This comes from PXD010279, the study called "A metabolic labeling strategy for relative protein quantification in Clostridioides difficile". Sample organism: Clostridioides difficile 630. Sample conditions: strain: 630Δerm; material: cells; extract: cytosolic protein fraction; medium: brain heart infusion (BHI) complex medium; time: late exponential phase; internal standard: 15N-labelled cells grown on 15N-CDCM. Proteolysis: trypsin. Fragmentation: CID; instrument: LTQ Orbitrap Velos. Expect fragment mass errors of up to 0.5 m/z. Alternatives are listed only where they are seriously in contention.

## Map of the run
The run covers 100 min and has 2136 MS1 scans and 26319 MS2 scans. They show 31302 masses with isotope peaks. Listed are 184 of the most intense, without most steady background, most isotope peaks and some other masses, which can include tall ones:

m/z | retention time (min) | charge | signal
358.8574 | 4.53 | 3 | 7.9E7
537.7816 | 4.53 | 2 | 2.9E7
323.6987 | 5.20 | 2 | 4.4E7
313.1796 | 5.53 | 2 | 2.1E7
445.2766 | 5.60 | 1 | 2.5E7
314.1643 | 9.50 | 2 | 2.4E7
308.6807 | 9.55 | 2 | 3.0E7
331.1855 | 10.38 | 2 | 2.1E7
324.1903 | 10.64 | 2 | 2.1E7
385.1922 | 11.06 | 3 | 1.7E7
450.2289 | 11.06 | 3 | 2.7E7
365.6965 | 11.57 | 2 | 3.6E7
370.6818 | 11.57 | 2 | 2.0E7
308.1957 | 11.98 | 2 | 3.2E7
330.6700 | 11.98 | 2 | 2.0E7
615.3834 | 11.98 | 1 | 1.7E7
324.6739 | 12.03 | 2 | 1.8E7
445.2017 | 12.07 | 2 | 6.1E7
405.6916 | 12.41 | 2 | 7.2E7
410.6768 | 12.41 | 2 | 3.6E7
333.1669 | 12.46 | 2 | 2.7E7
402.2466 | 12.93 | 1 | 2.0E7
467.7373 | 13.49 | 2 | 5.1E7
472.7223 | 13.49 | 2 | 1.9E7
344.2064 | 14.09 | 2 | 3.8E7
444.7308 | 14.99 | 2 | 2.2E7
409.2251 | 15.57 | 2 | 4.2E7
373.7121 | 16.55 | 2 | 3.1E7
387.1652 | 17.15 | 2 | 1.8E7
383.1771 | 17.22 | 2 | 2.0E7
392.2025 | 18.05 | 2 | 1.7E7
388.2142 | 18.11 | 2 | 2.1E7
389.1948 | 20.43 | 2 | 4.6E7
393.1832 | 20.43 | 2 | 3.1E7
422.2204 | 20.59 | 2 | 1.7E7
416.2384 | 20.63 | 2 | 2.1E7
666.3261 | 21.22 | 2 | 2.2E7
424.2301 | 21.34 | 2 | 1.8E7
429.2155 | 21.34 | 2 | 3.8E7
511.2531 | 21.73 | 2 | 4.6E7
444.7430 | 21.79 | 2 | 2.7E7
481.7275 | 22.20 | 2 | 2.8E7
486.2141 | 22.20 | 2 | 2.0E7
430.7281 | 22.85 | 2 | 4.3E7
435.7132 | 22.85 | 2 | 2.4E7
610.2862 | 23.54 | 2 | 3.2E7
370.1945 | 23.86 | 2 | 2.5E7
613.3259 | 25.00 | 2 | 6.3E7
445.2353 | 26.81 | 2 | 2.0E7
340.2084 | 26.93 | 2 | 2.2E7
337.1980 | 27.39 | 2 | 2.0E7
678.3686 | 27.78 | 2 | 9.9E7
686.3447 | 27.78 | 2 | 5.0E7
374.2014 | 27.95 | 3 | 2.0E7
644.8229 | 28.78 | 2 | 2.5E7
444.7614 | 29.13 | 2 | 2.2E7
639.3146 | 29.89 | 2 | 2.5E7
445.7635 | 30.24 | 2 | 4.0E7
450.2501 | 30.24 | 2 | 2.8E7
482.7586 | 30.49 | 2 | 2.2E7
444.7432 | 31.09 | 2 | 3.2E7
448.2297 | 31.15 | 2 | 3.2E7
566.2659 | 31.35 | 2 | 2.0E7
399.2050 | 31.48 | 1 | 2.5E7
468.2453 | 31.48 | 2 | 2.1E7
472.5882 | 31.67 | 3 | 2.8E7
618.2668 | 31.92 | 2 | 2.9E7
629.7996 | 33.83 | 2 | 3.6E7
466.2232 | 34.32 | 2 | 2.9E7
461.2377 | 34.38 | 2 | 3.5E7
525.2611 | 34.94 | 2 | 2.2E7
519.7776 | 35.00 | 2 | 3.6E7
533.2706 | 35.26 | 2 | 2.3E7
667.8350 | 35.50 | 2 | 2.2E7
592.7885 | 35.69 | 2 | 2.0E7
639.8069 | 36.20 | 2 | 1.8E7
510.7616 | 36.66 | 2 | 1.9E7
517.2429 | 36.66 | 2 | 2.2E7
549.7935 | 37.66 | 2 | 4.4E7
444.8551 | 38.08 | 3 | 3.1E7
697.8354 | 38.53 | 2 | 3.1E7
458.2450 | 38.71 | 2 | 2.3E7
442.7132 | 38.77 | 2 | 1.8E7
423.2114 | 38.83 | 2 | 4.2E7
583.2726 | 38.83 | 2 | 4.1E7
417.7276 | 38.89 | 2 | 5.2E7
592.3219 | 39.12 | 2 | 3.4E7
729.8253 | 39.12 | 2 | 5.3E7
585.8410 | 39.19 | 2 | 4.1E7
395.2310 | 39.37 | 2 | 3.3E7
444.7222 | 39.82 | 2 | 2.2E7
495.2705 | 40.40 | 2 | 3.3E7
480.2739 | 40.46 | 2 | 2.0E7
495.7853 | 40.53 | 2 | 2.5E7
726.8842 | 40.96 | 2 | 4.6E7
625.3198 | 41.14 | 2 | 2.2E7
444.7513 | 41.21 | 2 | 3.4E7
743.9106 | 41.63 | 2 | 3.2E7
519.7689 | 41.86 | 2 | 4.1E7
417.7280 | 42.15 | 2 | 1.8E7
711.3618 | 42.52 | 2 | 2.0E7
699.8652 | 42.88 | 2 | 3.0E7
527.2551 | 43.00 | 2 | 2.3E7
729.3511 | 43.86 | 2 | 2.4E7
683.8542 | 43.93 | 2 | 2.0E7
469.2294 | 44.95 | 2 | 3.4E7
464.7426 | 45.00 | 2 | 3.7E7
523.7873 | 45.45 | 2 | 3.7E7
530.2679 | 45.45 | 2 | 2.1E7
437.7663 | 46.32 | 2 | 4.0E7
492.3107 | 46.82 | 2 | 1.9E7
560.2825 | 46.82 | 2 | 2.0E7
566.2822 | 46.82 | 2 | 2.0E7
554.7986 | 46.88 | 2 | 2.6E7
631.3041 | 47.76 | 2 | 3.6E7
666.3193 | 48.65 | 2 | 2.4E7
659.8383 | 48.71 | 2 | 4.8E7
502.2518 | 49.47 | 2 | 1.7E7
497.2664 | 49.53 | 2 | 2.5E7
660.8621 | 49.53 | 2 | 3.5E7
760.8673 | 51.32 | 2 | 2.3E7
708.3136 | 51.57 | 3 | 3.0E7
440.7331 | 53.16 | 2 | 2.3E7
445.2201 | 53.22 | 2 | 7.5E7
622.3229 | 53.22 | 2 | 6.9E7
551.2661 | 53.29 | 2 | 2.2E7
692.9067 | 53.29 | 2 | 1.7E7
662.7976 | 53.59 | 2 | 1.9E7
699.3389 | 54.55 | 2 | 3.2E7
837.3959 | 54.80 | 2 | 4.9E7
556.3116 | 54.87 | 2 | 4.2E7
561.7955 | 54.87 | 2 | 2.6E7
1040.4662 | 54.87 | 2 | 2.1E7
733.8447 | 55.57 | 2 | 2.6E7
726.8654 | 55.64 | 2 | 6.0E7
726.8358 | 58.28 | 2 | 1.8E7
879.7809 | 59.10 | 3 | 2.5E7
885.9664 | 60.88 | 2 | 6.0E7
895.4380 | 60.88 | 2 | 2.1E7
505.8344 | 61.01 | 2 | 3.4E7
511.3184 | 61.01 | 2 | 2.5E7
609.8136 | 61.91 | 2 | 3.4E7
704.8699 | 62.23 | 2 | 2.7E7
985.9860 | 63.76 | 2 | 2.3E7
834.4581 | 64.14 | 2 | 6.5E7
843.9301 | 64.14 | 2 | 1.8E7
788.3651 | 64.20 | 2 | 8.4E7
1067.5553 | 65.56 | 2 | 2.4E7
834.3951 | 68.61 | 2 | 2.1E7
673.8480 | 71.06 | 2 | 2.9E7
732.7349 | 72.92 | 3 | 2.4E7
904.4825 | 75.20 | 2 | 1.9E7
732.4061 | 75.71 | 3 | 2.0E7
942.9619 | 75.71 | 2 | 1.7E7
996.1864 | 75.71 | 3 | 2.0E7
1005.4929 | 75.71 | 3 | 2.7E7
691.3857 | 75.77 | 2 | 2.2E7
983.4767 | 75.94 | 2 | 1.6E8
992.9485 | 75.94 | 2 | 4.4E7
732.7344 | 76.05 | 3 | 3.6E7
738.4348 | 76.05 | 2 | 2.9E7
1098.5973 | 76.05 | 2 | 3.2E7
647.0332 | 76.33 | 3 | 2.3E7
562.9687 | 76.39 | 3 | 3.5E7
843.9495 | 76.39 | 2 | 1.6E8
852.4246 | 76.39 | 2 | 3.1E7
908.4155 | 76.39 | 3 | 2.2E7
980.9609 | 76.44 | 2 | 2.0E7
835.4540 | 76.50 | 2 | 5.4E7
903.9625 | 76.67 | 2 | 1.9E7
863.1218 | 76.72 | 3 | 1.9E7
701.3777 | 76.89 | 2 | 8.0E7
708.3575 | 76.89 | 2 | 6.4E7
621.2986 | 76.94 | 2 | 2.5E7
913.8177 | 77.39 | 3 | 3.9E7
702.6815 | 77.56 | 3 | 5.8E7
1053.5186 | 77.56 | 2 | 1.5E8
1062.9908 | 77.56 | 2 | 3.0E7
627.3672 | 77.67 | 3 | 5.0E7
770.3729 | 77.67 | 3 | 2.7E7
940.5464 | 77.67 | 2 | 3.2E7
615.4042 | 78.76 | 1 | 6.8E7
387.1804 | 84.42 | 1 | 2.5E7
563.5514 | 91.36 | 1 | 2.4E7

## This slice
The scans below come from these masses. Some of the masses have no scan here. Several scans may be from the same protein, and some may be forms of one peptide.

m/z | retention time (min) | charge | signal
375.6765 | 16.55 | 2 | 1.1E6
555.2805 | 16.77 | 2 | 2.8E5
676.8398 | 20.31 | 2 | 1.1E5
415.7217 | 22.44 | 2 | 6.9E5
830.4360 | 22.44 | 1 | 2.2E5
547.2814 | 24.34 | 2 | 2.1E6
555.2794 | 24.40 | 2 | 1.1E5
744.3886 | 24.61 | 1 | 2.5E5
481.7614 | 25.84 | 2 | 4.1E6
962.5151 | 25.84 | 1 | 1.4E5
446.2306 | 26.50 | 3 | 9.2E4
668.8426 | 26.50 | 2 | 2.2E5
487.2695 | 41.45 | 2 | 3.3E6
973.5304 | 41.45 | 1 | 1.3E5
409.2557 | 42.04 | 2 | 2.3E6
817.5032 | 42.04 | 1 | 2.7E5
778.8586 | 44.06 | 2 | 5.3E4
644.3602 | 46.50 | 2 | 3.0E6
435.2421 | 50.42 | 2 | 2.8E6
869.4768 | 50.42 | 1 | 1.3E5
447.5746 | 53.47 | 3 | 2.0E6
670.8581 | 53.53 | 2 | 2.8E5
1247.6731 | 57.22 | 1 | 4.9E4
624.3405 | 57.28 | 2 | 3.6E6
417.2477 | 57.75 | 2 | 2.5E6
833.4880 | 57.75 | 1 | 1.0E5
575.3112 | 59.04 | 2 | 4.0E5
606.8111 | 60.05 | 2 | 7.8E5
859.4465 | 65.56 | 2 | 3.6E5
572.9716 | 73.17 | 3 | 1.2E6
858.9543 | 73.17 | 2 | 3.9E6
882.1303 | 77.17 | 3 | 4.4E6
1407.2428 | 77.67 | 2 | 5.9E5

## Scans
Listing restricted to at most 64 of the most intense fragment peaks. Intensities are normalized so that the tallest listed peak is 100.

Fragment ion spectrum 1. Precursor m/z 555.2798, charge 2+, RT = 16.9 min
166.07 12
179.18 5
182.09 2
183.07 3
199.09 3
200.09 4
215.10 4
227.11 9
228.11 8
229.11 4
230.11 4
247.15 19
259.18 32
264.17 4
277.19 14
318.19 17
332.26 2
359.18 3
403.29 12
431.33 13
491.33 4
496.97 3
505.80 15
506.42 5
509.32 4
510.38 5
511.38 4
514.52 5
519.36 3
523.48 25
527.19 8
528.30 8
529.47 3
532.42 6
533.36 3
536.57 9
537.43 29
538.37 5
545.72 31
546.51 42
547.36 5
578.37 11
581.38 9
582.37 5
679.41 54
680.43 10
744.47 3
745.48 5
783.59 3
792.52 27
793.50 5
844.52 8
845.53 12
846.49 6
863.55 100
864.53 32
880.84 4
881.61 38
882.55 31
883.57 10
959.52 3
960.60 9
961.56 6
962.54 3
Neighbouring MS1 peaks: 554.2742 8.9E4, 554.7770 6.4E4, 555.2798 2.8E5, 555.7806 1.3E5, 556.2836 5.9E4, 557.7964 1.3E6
Interpreted peaks:
491.33  y4
578.37  y5 +S
679.41  y6 +T
792.52  y7 +I
863.55  y8 +A
505.80  y9(2+) +M(ox)
247.15  b2 +VM(ox)
318.19  b3 +A
431.33  b4 +I
532.42  b5 +T
259.18  y2-17
359.18  y3-18
845.53  y8-18
403.29  a4
546.51  precursor-18(2+)
680.43  y6 M+1
793.50  y7 M+1
864.53  y8 M+1
Putative IDs:
* VM(ox)AITSNTEK [99%]
Source protein: Beta sliding clamp (dnaN, Q18C88)

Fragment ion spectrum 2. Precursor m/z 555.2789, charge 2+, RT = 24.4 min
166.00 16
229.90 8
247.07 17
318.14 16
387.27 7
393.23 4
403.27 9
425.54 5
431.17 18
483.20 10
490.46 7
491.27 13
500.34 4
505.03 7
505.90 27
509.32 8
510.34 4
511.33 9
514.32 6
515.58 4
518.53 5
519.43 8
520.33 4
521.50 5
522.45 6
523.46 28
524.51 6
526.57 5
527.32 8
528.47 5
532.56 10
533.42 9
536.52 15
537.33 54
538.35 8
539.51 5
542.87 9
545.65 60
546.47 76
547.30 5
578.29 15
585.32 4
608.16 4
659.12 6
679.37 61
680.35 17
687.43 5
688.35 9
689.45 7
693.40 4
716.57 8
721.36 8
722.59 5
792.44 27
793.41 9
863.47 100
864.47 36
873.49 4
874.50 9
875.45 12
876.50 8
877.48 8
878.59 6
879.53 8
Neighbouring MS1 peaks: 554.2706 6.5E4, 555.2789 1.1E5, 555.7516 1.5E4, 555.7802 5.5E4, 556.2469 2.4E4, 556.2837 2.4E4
Same precursor as scan 1, but 8 min later. Shared peaks include scan 1's b3, b4, y4, y5, y6, y7, y8 and y9(2+).
Interpreted peaks:
491.27  y4
578.29  y5 +S
679.37  y6 +T
792.44  y7 +I
863.47  y8 +A
505.90  y9(2+) +M(ox)
247.07  b2 +VM(ox)
318.14  b3 +A
431.17  b4 +I
514.32  b5-18
403.27  a4
546.47  precursor-18(2+)
680.35  y6 M+1
793.41  y7 M+1
864.47  y8 M+1
Putative IDs:
* VM(ox)AITSNTEK [99%]
Source protein: Beta sliding clamp (dnaN, Q18C88)

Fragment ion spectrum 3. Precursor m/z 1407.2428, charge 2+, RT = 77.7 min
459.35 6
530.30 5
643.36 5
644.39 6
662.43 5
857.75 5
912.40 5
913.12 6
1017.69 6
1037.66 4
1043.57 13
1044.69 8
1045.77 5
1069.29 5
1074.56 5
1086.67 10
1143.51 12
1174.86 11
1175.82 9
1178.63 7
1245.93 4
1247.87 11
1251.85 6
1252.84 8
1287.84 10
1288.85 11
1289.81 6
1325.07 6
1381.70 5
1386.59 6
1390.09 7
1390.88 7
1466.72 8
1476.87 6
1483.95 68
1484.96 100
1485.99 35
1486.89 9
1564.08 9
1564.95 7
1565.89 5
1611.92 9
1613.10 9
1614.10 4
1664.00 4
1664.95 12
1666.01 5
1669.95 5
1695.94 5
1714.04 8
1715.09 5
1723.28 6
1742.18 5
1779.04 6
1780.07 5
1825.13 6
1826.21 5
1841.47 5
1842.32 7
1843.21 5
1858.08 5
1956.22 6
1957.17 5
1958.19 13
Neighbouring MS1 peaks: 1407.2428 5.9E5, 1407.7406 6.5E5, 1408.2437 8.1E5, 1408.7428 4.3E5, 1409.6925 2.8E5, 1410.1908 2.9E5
Interpreted peaks:
857.75  y7
1043.57  y9 +GE
1174.86  y10 +M
1287.84  y11 +L
1483.95  y13 +PV
1611.92  y14 +K
1956.22  y17 +DQT
1251.85  y22(2+)
459.35  b4
530.30  b5 +A
643.36  b6 +I
1695.94  y15-17
1044.69  y9 M+1
1175.82  y10 M+1
1613.10  y14 M+1
Putative IDs:
* (pyro)-QTVFAISQDQTKPVLMGELLEIVDR [99%]
Source protein: Beta sliding clamp (dnaN, Q18C88)

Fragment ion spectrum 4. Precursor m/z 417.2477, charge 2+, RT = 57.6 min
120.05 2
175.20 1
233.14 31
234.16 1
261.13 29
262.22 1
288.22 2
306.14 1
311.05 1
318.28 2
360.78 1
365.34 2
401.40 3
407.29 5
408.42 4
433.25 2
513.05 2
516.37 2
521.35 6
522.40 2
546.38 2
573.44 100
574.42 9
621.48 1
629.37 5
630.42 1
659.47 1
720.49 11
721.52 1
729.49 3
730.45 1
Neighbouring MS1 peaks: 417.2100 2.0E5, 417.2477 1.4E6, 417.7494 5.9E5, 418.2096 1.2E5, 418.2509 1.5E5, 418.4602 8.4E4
Interpreted peaks:
175.20  y1 +R
288.22  y2 +I
401.40  y3 +I
516.37  y4 +D
573.44  y5 +G
720.49  y6 +F
261.13  b2 +LF
433.25  b4 +GD
546.38  b5 +I
659.47  b6 +I
233.14  a2
120.05  immonium F
574.42  y5 M+1
721.52  y6 M+1
Putative IDs:
* LFGDIIR [99%]
Source protein: Beta sliding clamp (dnaN, Q18C88)

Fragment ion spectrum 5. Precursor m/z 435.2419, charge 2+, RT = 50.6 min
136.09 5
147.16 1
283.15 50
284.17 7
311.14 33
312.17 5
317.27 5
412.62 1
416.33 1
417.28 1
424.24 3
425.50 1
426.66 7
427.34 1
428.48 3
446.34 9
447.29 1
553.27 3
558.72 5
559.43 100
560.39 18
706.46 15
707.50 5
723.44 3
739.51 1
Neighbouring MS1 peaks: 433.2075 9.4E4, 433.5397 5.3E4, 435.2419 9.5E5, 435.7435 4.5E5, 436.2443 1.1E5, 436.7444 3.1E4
Interpreted peaks:
147.16  y1 +K
317.27  y3 +GL
446.34  y4 +E
559.43  y5 +I
706.46  y6 +F
311.14  b2 +YF
424.24  b3 +I
553.27  b4 +E
723.44  b6 +GL
283.15  a2
447.29  y4 M+1
560.39  y5 M+1
707.50  y6 M+1
Putative IDs:
* YFIEGLK [99%]
Source protein: Beta sliding clamp (dnaN, Q18C88)

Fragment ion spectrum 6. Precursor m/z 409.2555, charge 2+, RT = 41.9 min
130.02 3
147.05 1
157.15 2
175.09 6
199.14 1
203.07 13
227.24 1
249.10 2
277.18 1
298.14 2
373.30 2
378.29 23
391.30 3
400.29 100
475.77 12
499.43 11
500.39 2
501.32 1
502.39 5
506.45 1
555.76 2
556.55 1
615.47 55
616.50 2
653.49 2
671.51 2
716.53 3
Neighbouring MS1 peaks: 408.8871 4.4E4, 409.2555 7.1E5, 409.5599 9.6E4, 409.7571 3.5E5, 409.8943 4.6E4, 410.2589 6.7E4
Interpreted peaks:
373.30  y3 +LLK
502.39  y4 +E
615.47  y5 +I
716.53  y6 +T
203.07  b2 +TT
130.02  y1-17
298.14  b3-18
653.49  b6-18
175.09  a2
400.29  precursor-18(2+)
616.50  y5 M+1
Putative IDs:
* TTIELLK [99%]
Source protein: Beta sliding clamp (dnaN, Q18C88)

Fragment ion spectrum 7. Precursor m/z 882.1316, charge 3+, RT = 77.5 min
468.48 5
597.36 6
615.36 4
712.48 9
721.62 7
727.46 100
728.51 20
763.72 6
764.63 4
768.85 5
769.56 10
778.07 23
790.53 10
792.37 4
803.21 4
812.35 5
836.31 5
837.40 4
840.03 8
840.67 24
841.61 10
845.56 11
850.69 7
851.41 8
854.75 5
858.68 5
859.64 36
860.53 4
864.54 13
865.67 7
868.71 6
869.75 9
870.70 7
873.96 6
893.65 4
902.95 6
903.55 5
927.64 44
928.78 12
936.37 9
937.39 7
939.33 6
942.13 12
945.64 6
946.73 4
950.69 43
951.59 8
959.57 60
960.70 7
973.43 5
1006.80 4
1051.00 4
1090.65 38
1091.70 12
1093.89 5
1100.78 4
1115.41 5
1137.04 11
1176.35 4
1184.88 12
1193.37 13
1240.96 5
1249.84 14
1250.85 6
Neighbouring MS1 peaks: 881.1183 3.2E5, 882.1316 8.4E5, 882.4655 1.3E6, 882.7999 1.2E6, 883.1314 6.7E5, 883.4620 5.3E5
Interpreted peaks:
727.46  y6
840.67  y7 +I
927.64  y8 +S
1090.65  y9 +Y
1184.88  y20(2+)
790.53  y20(3+)
615.36  b5
712.48  b6 +P
778.07  b13(2+)
859.64  b14(2+) +Y
959.57  b16(2+) +SI
1137.04  b19(2+) +PQE
1193.37  b20(2+) +I
1249.84  b21(2+) +L
597.36  b5-18
950.69  b16-18(2+)
728.51  y6 M+1
928.78  y8 M+1
1091.70  y9 M+1
Putative IDs:
* EFPKLPELNEEDLYSIPQEILK [99%]
Source protein: Beta sliding clamp (dnaN, Q18C88)

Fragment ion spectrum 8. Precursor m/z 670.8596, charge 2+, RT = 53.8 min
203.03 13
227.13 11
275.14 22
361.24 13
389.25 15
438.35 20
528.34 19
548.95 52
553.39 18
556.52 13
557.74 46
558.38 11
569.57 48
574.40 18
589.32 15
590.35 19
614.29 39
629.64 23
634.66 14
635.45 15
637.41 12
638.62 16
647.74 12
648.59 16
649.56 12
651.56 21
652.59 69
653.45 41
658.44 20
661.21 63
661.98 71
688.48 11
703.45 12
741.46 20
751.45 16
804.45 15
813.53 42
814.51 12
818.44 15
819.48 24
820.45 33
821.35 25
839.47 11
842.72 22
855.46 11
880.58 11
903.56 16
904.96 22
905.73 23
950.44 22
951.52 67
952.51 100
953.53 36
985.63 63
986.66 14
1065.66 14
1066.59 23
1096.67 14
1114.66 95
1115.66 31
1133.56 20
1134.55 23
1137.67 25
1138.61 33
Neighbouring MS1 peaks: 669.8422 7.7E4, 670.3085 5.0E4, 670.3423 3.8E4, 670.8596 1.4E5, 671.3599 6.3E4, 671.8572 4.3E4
Interpreted peaks:
275.14  y2 +KK
438.35  y3 +Y
553.39  y4 +D
813.53  y6 +FI
985.63  y8 +GD
1114.66  y9 +E
557.74  y9(2+)
614.29  y10(2+) +L
227.13  b2 +LL
528.34  b5 +EGD
903.56  b8 +FID
1066.59  b9 +Y
1096.67  y9-18
661.98  precursor-18(2+)
814.51  y6 M+1
986.66  y8 M+1
1115.66  y9 M+1
Putative IDs:
* LLEGDFIDYKK [99%]
Source protein: Beta sliding clamp (dnaN, Q18C88)

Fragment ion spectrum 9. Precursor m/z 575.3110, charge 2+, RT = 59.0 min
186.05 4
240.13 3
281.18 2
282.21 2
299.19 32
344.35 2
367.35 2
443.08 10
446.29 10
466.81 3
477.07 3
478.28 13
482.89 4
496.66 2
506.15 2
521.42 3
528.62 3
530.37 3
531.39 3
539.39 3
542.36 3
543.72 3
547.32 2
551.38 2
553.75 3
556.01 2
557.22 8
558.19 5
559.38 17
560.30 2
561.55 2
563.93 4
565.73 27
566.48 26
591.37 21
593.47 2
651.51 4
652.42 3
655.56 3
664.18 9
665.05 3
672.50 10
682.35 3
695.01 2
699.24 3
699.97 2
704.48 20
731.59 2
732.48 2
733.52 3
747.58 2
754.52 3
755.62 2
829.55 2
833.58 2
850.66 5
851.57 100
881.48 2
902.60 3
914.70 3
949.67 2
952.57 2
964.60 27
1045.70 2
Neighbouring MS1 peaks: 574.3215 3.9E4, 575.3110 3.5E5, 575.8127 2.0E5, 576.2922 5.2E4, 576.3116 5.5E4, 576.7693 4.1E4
Interpreted peaks:
478.28  y4
591.37  y5 +I
704.48  y6 +I
851.57  y7 +F
964.60  y8 +I
482.89  y8(2+)
186.05  b2 +NA
299.19  b3 +I
446.29  b4 +F
559.38  b5 +I
672.50  b6 +I
902.60  b8 +N(deam)D
833.58  y7-18
281.18  b3-18
282.21  b3-17
542.36  b5-17
566.48  precursor-18(2+)
560.30  b5 M+1
Putative IDs:
* NAIFIIN(deam)DTK [95%]
Source protein: Beta sliding clamp (dnaN, Q18C88)

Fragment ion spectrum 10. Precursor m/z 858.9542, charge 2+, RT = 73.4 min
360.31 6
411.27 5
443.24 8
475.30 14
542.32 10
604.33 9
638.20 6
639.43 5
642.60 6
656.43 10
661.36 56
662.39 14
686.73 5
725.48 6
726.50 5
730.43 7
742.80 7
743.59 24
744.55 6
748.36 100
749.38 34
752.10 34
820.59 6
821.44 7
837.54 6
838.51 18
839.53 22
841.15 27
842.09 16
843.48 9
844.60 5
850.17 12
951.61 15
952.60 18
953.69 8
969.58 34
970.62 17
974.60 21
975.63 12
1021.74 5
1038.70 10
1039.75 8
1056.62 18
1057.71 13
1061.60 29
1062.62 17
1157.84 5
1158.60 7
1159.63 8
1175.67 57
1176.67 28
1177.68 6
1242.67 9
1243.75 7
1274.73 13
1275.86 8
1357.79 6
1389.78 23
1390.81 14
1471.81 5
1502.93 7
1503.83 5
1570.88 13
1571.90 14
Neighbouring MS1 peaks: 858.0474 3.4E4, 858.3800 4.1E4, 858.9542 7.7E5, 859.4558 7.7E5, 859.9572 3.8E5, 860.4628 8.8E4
Interpreted peaks:
360.31  y3 +NVK
475.30  y4 +D
604.33  y5 +E
661.36  y6 +G
748.36  y7 +S
974.60  y9 +LL
1061.60  y10 +S
1175.67  y11 +N
1274.73  y12 +V
1389.78  y13 +D
1502.93  y14 +I
752.10  y14(2+)
443.24  b4
542.32  b5 +V
656.43  b6 +N
743.59  b7 +S
969.58  b9 +LL
1056.62  b10 +S
1242.67  b12 +GE
1357.79  b13 +D
1471.81  b14 +N
1570.88  b15 +V
730.43  y7-18
843.48  y8-18
1158.60  y11-17
725.48  b7-18
838.51  b8-18
839.53  b8-17
951.61  b9-18
952.60  b9-17
1038.70  b10-18
850.17  precursor-18(2+)
662.39  y6 M+1
744.55  b7 M+1
749.38  y7 M+1
844.60  y8-18 M+1
953.69  b9-17 M+1
970.62  b9 M+1
975.63  y9 M+1
1039.75  b10-18 M+1
1057.71  b10 M+1
1062.62  y10 M+1
1176.67  y11 M+1
1243.75  b12 M+1
1275.86  y12 M+1
1390.81  y13 M+1
1503.83  y14 M+1
1571.90  b15 M+1
Putative IDs:
* TLIDVNSLLSGEDNVK [99%]
Source protein: Beta sliding clamp (dnaN, Q18C88)

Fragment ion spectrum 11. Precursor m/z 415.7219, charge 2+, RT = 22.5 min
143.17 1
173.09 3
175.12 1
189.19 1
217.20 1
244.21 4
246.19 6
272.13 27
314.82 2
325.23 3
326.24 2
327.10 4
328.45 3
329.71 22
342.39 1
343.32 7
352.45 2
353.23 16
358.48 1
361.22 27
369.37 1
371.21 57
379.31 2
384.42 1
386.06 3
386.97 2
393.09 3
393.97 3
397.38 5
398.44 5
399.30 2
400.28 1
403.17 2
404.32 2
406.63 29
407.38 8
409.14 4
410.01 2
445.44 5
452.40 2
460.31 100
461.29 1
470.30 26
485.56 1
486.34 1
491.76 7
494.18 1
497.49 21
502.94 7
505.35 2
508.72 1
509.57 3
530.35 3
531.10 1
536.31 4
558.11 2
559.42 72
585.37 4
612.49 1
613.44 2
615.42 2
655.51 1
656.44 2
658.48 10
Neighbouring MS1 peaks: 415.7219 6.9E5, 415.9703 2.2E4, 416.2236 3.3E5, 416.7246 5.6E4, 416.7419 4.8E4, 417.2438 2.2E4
Interpreted peaks:
246.19  y2 +AR
361.22  y3 +D
460.31  y4 +V
559.42  y5 +V
658.48  y6 +V
329.71  y6(2+)
173.09  b2 +GD
272.13  b3 +V
371.21  b4 +V
470.30  b5 +V
585.37  b6 +D
656.44  b7 +A
353.23  b4-18
244.21  a3
406.63  precursor-18(2+)
461.29  y4 M+1
Putative IDs:
* GDVVVDAR [99%]
Source protein: Beta sliding clamp (dnaN, Q18C88)

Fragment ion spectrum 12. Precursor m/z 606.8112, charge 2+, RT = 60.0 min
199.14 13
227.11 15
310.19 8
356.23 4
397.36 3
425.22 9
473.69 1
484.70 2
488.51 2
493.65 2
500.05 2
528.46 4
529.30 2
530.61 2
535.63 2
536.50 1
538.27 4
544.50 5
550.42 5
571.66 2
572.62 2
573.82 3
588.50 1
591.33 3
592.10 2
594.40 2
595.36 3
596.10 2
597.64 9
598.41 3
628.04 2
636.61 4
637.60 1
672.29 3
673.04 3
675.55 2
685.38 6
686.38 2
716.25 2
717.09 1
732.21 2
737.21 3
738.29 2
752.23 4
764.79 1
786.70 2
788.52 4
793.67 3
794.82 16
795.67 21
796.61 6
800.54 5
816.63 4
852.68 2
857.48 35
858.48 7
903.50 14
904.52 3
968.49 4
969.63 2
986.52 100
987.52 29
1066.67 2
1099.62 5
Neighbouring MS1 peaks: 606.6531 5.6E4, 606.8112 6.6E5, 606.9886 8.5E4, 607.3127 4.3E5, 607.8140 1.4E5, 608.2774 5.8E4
Compared with scan 8, this peptide measures about 128.10 Da lighter. Recurring here: scan 8's b2, b5 and b8. Shifted by that mass: scan 8's y3 to 310.19 (y2 here), y4 to 425.22 (y3 here), y6 to 685.38 (y5 here), y8 to 857.48 (y7 here), y9 to 986.52 (y8 here).
Interpreted peaks:
310.19  y2 +YK
425.22  y3 +D
538.27  y4 +I
685.38  y5 +F
800.54  y6 +D
857.48  y7 +G
986.52  y8 +E
1099.62  y9 +L
550.42  y9(2+)
227.11  b2 +LL
356.23  b3 +E
528.46  b5 +GD
788.52  b7 +FI
903.50  b8 +D
968.49  y8-18
199.14  a2
597.64  precursor-18(2+)
529.30  b5 M+1
686.38  y5 M+1
858.48  y7 M+1
904.52  b8 M+1
969.63  y8-18 M+1
987.52  y8 M+1
Putative IDs:
* LLEGDFIDYK [99%]
Source protein: Beta sliding clamp (dnaN, Q18C88)

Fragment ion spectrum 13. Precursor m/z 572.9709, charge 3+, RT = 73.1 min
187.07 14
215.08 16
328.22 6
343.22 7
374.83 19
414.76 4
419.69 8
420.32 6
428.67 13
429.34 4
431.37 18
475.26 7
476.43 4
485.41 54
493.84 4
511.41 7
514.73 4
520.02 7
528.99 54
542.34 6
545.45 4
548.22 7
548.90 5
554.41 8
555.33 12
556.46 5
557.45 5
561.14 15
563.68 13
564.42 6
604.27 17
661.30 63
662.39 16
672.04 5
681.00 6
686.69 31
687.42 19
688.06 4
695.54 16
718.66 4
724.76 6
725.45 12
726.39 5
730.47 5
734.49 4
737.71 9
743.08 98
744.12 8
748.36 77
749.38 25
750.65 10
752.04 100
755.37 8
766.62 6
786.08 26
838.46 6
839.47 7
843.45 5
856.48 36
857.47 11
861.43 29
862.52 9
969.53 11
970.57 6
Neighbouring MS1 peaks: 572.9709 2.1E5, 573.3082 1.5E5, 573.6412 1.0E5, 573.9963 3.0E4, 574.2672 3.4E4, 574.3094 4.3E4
The same neutral mass as scan 10, in a different charge state and at about the same time. Shared peaks include scan 10's b5, b9, y4, y5, y6, y7 and y14(2+).
Interpreted peaks:
475.26  y4
604.27  y5 +E
661.30  y6 +G
748.36  y7 +S
374.83  y7(2+)
861.43  y8 +L
431.37  y8(2+)
695.54  y13(2+)
752.04  y14(2+) +I
215.08  b2 +TL
328.22  b3 +I
542.34  b5 +DV
856.48  b8 +NSL
428.67  b8(2+)
969.53  b9 +L
485.41  b9(2+)
528.99  b10(2+) +S
557.45  b11(2+) +G
786.08  b15(2+)
343.22  y3-17
843.45  y8-18
743.08  y14-18(2+)
725.45  b7-18
838.46  b8-18
839.47  b8-17
419.69  b8-18(2+)
187.07  a2
662.39  y6 M+1
749.38  y7 M+1
857.47  b8 M+1
862.52  y8 M+1
970.57  b9 M+1
Putative IDs:
* TLIDVNSLLSGEDNVK [99%]
Source protein: Beta sliding clamp (dnaN, Q18C88)

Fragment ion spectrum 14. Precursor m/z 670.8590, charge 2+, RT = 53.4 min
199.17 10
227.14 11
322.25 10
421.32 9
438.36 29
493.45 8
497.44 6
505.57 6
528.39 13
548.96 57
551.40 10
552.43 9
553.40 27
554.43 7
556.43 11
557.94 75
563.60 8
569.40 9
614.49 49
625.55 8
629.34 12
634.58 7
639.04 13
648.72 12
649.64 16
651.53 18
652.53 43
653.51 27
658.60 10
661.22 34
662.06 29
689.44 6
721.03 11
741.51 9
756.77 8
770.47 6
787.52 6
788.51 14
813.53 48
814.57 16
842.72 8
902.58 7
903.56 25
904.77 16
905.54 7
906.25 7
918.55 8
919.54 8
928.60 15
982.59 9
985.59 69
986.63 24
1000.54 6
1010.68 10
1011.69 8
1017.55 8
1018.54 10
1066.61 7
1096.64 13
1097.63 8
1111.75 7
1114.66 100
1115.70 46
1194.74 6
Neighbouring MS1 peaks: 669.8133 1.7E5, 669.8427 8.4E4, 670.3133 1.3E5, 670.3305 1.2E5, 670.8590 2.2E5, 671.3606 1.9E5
Same precursor as scan 8 and at about the same time. Recurring here: scan 8's b9, y3, y4, y6, y8, y9, y9(2+) and y10(2+).
Interpreted peaks:
438.36  y3 +YKK
553.40  y4 +D
813.53  y6 +FI
928.60  y7 +D
985.59  y8 +G
493.45  y8(2+)
1114.66  y9 +E
557.94  y9(2+)
614.49  y10(2+) +L
227.14  b2 +LL
528.39  b5 +EGD
788.51  b7 +FI
903.56  b8 +D
1066.61  b9 +Y
1194.74  b10 +K
421.32  y3-17
1096.64  y9-18
548.96  y9-18(2+)
770.47  b7-18
554.43  y4 M+1
814.57  y6 M+1
986.63  y8 M+1
1115.70  y9 M+1
Putative IDs:
* LLEGDFIDYKK [99%]
Source protein: Beta sliding clamp (dnaN, Q18C88)

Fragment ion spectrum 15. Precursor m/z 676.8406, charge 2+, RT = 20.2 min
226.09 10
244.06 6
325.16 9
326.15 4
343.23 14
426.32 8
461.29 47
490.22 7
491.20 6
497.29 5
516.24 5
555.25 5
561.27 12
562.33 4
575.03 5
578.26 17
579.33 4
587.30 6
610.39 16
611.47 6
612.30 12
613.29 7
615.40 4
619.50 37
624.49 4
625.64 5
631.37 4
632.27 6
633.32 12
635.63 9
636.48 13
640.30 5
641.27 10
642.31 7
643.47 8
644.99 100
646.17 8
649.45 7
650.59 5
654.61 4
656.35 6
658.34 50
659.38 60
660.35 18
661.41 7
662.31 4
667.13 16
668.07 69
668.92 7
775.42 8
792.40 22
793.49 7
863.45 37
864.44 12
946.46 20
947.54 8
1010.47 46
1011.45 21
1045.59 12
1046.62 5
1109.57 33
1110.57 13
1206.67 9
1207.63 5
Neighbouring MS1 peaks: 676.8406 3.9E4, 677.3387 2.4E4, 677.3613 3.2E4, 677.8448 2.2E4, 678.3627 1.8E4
Relative to scan 1, the neutral mass is about 243.12 Da heavier. Shared peaks include scan 1's y4, y5, y7 and y8. Moved by the same mass: that scan's b2 to 490.22 (b4 here), b3 to 561.27 (b5 here).
Interpreted peaks:
491.20  y4
578.26  y5 +S
792.40  y7 +IT
863.45  y8 +A
1010.47  y9 +M(ox)
1109.57  y10 +V
555.25  y10(2+)
619.50  y11(2+) +K
244.06  b2 +DK
343.23  b3 +V
490.22  b4 +M(ox)
561.27  b5 +A
1206.67  b11
610.39  y11-18(2+)
226.09  b2-18
325.16  b3-18
656.35  b6-18
668.07  precursor-18(2+)
562.33  b5 M+1
579.33  y5 M+1
793.49  y7 M+1
864.44  y8 M+1
1011.45  y9 M+1
1110.57  y10 M+1
1207.63  b11 M+1
Putative IDs:
* DKVM(ox)AITSNTEK [99%]
Source protein: Beta sliding clamp (dnaN, Q18C88)

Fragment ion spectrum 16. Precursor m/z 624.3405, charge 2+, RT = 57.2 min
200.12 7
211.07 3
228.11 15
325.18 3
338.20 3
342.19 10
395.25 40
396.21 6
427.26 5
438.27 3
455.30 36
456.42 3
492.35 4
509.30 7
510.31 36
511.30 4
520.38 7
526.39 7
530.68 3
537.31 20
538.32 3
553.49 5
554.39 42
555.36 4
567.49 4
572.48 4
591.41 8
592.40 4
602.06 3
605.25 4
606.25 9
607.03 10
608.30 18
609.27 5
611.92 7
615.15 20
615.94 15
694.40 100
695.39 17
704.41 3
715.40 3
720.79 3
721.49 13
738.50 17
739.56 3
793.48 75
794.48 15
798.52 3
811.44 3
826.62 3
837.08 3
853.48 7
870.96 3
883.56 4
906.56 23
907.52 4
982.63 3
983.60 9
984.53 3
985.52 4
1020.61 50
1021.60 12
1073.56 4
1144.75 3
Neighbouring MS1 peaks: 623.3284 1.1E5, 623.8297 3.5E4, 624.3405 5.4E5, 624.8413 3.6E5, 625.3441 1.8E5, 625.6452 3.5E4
Interpreted peaks:
338.20  y2 +YR
395.25  y3 +G
510.31  y4 +D
694.40  y6 +AI
793.48  y7 +V
906.56  y8 +L
1020.61  y9 +N
567.49  y10(2+) +L
228.11  b2 +NL
342.19  b3 +N
455.30  b4 +L
554.39  b5 +V
738.50  b7 +AI
853.48  b8 +D
1073.56  b10 +GY
492.35  y4-18
606.25  y5-17
211.07  b2-17
325.18  b3-17
438.27  b4-17
537.31  b5-17
608.30  b6-17
721.49  b7-17
200.12  a2
427.26  a4
526.39  a5
615.15  precursor-18(2+)
396.21  y3 M+1
456.42  b4 M+1
511.30  y4 M+1
538.32  b5-17 M+1
555.36  b5 M+1
609.27  b6-17 M+1
695.39  y6 M+1
739.56  b7 M+1
794.48  y7 M+1
907.52  y8 M+1
1021.60  y9 M+1
Putative IDs:
* NLNLVAIDGYR [99%]
Source protein: Beta sliding clamp (dnaN, Q18C88)

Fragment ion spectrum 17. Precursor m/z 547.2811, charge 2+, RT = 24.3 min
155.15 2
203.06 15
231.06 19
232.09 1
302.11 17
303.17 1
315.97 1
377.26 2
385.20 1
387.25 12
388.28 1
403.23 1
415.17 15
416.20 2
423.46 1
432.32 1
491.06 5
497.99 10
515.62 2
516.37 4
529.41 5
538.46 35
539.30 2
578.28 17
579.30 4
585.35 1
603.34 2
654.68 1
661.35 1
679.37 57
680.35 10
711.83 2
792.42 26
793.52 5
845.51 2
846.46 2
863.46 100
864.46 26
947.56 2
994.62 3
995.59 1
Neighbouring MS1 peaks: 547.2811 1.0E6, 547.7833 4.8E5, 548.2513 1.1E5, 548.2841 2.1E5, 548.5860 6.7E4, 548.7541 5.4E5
Relative to scan 2, the neutral mass is about 16.00 Da lighter. Recurring here: that scan's y4, y5, y6, y7 and y8. Shifted by that mass, divided by the ion's charge: scan 2's b2 to 231.06, b3 to 302.11, b4 to 415.17, y9(2+) to 497.99.
Interpreted peaks:
491.06  y4
578.28  y5 +S
679.37  y6 +T
792.42  y7 +I
863.46  y8 +A
994.62  y9 +M
497.99  y9(2+)
231.06  b2 +VM
302.11  b3 +A
415.17  b4 +I
516.37  b5 +T
947.56  b9
203.06  a2
387.25  a4
538.46  precursor-18(2+)
416.20  b4 M+1
579.30  y5 M+1
680.35  y6 M+1
793.52  y7 M+1
864.46  y8 M+1
995.59  y9 M+1
Putative IDs:
* VMAITSNTEK [99%]
Source protein: Beta sliding clamp (dnaN, Q18C88)

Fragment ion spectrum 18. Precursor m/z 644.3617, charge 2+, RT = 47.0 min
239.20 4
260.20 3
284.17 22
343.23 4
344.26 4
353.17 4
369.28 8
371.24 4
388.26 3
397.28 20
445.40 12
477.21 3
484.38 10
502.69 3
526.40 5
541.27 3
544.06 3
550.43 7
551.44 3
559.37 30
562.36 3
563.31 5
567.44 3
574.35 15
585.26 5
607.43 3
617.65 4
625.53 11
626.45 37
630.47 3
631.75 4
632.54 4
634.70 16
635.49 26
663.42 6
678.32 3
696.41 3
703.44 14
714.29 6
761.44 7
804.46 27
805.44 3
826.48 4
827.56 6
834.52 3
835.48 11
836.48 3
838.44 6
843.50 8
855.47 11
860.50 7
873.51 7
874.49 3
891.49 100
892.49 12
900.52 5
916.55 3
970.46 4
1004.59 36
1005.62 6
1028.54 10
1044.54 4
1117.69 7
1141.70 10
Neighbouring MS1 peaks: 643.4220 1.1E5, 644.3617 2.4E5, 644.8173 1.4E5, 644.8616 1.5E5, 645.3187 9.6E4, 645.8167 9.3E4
Interpreted peaks:
260.20  y2 +LK
388.26  y3 +Q
445.40  y4 +G
574.35  y5 +E
703.44  y6 +E
804.46  y7 +T
891.49  y8 +S
1004.59  y9 +I
1117.69  y10 +L
559.37  y10(2+)
284.17  b3 +GIL
397.28  b4 +I
484.38  b5 +S
843.50  b8 +TEE
900.52  b9 +G
1028.54  b10 +Q
1141.70  b11 +L
371.24  y3-17
873.51  y8-18
567.44  b6-18
696.41  b7-18
369.28  a4
635.49  precursor-18(2+)
805.44  y7 M+1
892.49  y8 M+1
1005.62  y9 M+1
Putative IDs:
* GILISTEEGQLK [99%]
Source protein: Beta sliding clamp (dnaN, Q18C88)

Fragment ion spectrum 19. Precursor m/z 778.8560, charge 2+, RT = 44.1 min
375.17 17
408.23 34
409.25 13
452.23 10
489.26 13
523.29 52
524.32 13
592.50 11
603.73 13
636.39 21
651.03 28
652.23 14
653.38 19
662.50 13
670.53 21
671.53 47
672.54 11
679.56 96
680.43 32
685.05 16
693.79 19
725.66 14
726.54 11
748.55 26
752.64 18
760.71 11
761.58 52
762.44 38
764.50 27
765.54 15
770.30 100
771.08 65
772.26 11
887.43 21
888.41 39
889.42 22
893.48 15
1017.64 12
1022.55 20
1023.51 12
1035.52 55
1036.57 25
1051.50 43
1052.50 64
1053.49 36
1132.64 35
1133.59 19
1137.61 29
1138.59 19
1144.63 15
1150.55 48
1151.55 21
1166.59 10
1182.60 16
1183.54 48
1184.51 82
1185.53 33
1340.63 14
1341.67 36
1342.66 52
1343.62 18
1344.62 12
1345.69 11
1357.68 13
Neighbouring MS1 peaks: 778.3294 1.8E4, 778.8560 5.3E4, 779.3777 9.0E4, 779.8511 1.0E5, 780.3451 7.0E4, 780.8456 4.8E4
Interpreted peaks: none made
Putative IDs: unknown

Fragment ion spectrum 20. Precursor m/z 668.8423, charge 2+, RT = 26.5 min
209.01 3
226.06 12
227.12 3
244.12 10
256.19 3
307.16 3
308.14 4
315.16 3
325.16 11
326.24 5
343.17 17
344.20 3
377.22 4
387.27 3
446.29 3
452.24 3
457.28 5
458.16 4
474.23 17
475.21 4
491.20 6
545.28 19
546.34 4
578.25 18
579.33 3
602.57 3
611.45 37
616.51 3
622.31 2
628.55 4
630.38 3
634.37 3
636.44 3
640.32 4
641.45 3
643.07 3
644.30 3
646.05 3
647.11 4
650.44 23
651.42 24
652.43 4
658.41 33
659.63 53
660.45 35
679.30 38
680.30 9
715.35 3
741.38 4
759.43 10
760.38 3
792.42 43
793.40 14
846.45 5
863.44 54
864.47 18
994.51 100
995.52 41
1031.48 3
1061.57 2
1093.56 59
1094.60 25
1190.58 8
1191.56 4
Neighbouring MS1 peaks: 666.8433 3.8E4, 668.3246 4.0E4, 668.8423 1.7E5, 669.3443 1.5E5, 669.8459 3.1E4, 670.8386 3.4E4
Compared with scan 15, the neutral mass is about 16.00 Da lighter. The peaks in common include scan 15's b2, b3, y4, y5, y7 and y8. Shifted by that mass: scan 15's b4 to 474.23, b5 to 545.28, b11 to 1190.58, y9 to 994.51, y10 to 1093.56.
Interpreted peaks:
377.22  y3 +TEK
491.20  y4 +N
578.25  y5 +S
679.30  y6 +T
792.42  y7 +I
863.44  y8 +A
994.51  y9 +M
1093.56  y10 +V
611.45  y11(2+) +K
244.12  b2 +DK
343.17  b3 +V
474.23  b4 +M
545.28  b5 +A
658.41  b6 +I
759.43  b7 +T
1061.57  b10 +SNT
1190.58  b11 +E
226.06  b2-18
325.16  b3-18
457.28  b4-17
640.32  b6-18
741.38  b7-18
315.16  a3
446.29  a4
630.38  a6
659.63  precursor-18(2+)
475.21  b4 M+1
546.34  b5 M+1
579.33  y5 M+1
680.30  y6 M+1
760.38  b7 M+1
793.40  y7 M+1
864.47  y8 M+1
995.52  y9 M+1
1094.60  y10 M+1
1191.56  b11 M+1
Putative IDs:
* DKVMAITSNTEK [99%]
Source protein: Beta sliding clamp (dnaN, Q18C88)

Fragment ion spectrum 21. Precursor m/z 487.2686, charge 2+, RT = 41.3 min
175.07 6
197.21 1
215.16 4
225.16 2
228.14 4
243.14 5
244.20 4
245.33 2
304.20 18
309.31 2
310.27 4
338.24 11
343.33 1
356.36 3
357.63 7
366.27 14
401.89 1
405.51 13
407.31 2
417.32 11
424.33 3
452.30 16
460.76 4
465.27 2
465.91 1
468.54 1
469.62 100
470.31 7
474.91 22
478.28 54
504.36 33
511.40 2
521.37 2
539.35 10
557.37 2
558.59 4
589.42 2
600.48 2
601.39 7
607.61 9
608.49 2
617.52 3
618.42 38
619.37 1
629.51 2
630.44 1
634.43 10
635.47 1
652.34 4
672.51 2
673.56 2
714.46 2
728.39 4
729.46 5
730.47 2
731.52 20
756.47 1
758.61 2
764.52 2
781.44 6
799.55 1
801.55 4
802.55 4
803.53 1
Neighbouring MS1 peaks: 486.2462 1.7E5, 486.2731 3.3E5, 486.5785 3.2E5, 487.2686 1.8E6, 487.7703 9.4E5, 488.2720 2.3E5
Interpreted peaks:
175.07  y1 +R
304.20  y2 +E
417.32  y3 +I
504.36  y4 +S
618.42  y5 +N
731.52  y6 +L
366.27  y6(2+)
243.14  b2 +EL
356.36  b3 +L
470.31  b4 +N
557.37  b5 +S
601.39  y5-17
714.46  y6-17
225.16  b2-18
338.24  b3-18
452.30  b4-18
539.35  b5-18
652.34  b6-18
781.44  b7-18
215.16  a2
478.28  precursor-18(2+)
619.37  y5 M+1
Putative IDs:
* ELLNSIER [99%]
Source protein: Beta sliding clamp (dnaN, Q18C88)

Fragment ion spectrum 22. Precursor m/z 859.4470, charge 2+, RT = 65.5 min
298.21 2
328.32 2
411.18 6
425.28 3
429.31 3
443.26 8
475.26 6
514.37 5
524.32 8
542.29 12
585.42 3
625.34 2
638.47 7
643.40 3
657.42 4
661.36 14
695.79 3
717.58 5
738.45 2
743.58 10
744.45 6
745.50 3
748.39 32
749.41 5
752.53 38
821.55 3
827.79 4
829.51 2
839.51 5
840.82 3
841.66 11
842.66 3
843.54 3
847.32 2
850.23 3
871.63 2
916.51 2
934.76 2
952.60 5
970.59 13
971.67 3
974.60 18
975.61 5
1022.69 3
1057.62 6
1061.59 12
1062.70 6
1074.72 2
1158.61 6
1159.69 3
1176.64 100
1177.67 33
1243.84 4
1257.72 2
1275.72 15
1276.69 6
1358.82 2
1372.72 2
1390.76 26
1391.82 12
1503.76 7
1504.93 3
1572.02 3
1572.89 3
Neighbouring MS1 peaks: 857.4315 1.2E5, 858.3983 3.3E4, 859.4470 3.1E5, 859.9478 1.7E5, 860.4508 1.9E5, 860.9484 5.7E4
Against scan 10, the neutral mass is about 0.99 Da heavier. Shared peaks include that scan's b4, b5, y4, y6, y7, y9, y10 and y14(2+).
Interpreted peaks:
475.26  y4
661.36  y6 +GE
748.39  y7 +S
974.60  y9 +LL
1061.59  y10 +S
1176.64  y11 +N(deam)
1275.72  y12 +V
638.47  y12(2+)
1390.76  y13 +D
1503.76  y14 +I
752.53  y14(2+)
328.32  b3 +TLI
443.26  b4 +D
542.29  b5 +V
657.42  b6 +N(deam)
744.45  b7 +S
970.59  b9 +LL
1057.62  b10 +S
1358.82  b13 +GED
643.40  y6-18
843.54  y8-18
1158.61  y11-18
1257.72  y12-18
1372.72  y13-18
743.58  y14-18(2+)
425.28  b4-18
524.32  b5-18
839.51  b8-18
952.60  b9-18
514.37  a5
829.51  a8
745.50  b7 M+1
749.41  y7 M+1
971.67  b9 M+1
975.61  y9 M+1
1062.70  y10 M+1
1159.69  y11-18 M+1
1177.67  y11 M+1
1276.69  y12 M+1
1391.82  y13 M+1
1504.93  y14 M+1
Putative IDs:
* TLIDVN(deam)SLLSGEDNVK [99%]
Source protein: Beta sliding clamp (dnaN, Q18C88)

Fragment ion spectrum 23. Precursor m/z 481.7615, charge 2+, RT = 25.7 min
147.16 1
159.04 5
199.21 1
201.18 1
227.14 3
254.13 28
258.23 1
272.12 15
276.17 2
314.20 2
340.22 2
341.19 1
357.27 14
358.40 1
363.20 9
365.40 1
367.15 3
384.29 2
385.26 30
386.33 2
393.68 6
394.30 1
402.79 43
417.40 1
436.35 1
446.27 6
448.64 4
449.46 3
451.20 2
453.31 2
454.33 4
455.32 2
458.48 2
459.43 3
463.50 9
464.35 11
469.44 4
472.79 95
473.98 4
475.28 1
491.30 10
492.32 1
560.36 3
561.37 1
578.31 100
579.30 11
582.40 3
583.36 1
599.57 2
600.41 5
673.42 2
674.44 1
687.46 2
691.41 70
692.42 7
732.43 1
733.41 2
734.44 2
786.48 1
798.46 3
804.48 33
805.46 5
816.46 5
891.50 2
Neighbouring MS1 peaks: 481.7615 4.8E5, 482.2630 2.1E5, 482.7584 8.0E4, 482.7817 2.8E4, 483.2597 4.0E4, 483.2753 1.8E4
Interpreted peaks:
276.17  y2 +EK
363.20  y3 +S
491.30  y4 +Q
578.31  y5 +S
691.41  y6 +L
804.48  y7 +L
402.79  y7(2+)
446.27  y8(2+) +S
159.04  b2 +AS
272.12  b3 +L
385.26  b4 +L
600.41  b6 +SQ
687.46  b7 +S
816.46  b8 +E
560.36  y5-18
254.13  b3-18
454.33  b5-18
582.40  b6-18
798.46  b8-18
357.27  a4
472.79  precursor-18(2+)
386.33  b4 M+1
492.32  y4 M+1
579.30  y5 M+1
692.42  y6 M+1
805.46  y7 M+1
Putative IDs:
* ASLLSQSEK [99%]
Source protein: Beta sliding clamp (dnaN, Q18C88)

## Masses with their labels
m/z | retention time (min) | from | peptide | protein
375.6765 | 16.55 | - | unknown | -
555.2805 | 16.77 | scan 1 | VM(ox)AITSNTEK | dnaN
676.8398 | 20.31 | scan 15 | DKVM(ox)AITSNTEK | dnaN
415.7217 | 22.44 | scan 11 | GDVVVDAR | dnaN
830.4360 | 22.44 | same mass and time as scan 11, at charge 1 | GDVVVDAR | dnaN
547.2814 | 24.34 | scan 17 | VMAITSNTEK | dnaN
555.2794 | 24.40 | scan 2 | VM(ox)AITSNTEK | dnaN
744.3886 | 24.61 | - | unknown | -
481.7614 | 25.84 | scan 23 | ASLLSQSEK | dnaN
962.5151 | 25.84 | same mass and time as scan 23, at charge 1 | ASLLSQSEK | dnaN
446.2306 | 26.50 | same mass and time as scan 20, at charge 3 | DKVMAITSNTEK | dnaN
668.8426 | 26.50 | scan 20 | DKVMAITSNTEK | dnaN
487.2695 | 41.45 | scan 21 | ELLNSIER | dnaN
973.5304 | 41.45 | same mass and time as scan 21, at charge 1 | ELLNSIER | dnaN
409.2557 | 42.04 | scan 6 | TTIELLK | dnaN
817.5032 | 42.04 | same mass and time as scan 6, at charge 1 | TTIELLK | dnaN
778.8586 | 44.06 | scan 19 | unknown | -
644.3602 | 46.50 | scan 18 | GILISTEEGQLK | dnaN
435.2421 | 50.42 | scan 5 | YFIEGLK | dnaN
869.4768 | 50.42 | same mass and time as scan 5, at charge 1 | YFIEGLK | dnaN
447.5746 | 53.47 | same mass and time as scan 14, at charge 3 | LLEGDFIDYKK | dnaN
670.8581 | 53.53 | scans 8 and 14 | LLEGDFIDYKK | dnaN
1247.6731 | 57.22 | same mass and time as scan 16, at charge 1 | NLNLVAIDGYR | dnaN
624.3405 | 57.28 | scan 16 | NLNLVAIDGYR | dnaN
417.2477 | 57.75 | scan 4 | LFGDIIR | dnaN
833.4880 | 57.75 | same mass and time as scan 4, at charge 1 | LFGDIIR | dnaN
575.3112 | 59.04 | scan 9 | NAIFIIN(deam)DTK | dnaN
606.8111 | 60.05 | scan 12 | LLEGDFIDYK | dnaN
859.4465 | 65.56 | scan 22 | TLIDVN(deam)SLLSGEDNVK | dnaN
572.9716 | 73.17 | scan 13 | TLIDVNSLLSGEDNVK | dnaN
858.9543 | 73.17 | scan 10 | TLIDVNSLLSGEDNVK | dnaN
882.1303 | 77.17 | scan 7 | EFPKLPELNEEDLYSIPQEILK | dnaN
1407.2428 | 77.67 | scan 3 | (pyro)-QTVFAISQDQTKPVLMGELLEIVDR | dnaN

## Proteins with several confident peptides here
- Scans 1, 2, 3, 4, 5, 6, 7, 8, 9, 10, 11, 12, 13, 14, 15, 16, 17, 18, 20, 21, 22 and 23: 16 peptides of Beta sliding clamp (dnaN, Q18C88). These scans cover residues 25-43, 65-79, 114-135, 140-175, 198-213, 220-229, 234-244, 260-276, 286-297 and 321-327 of its 368 residues.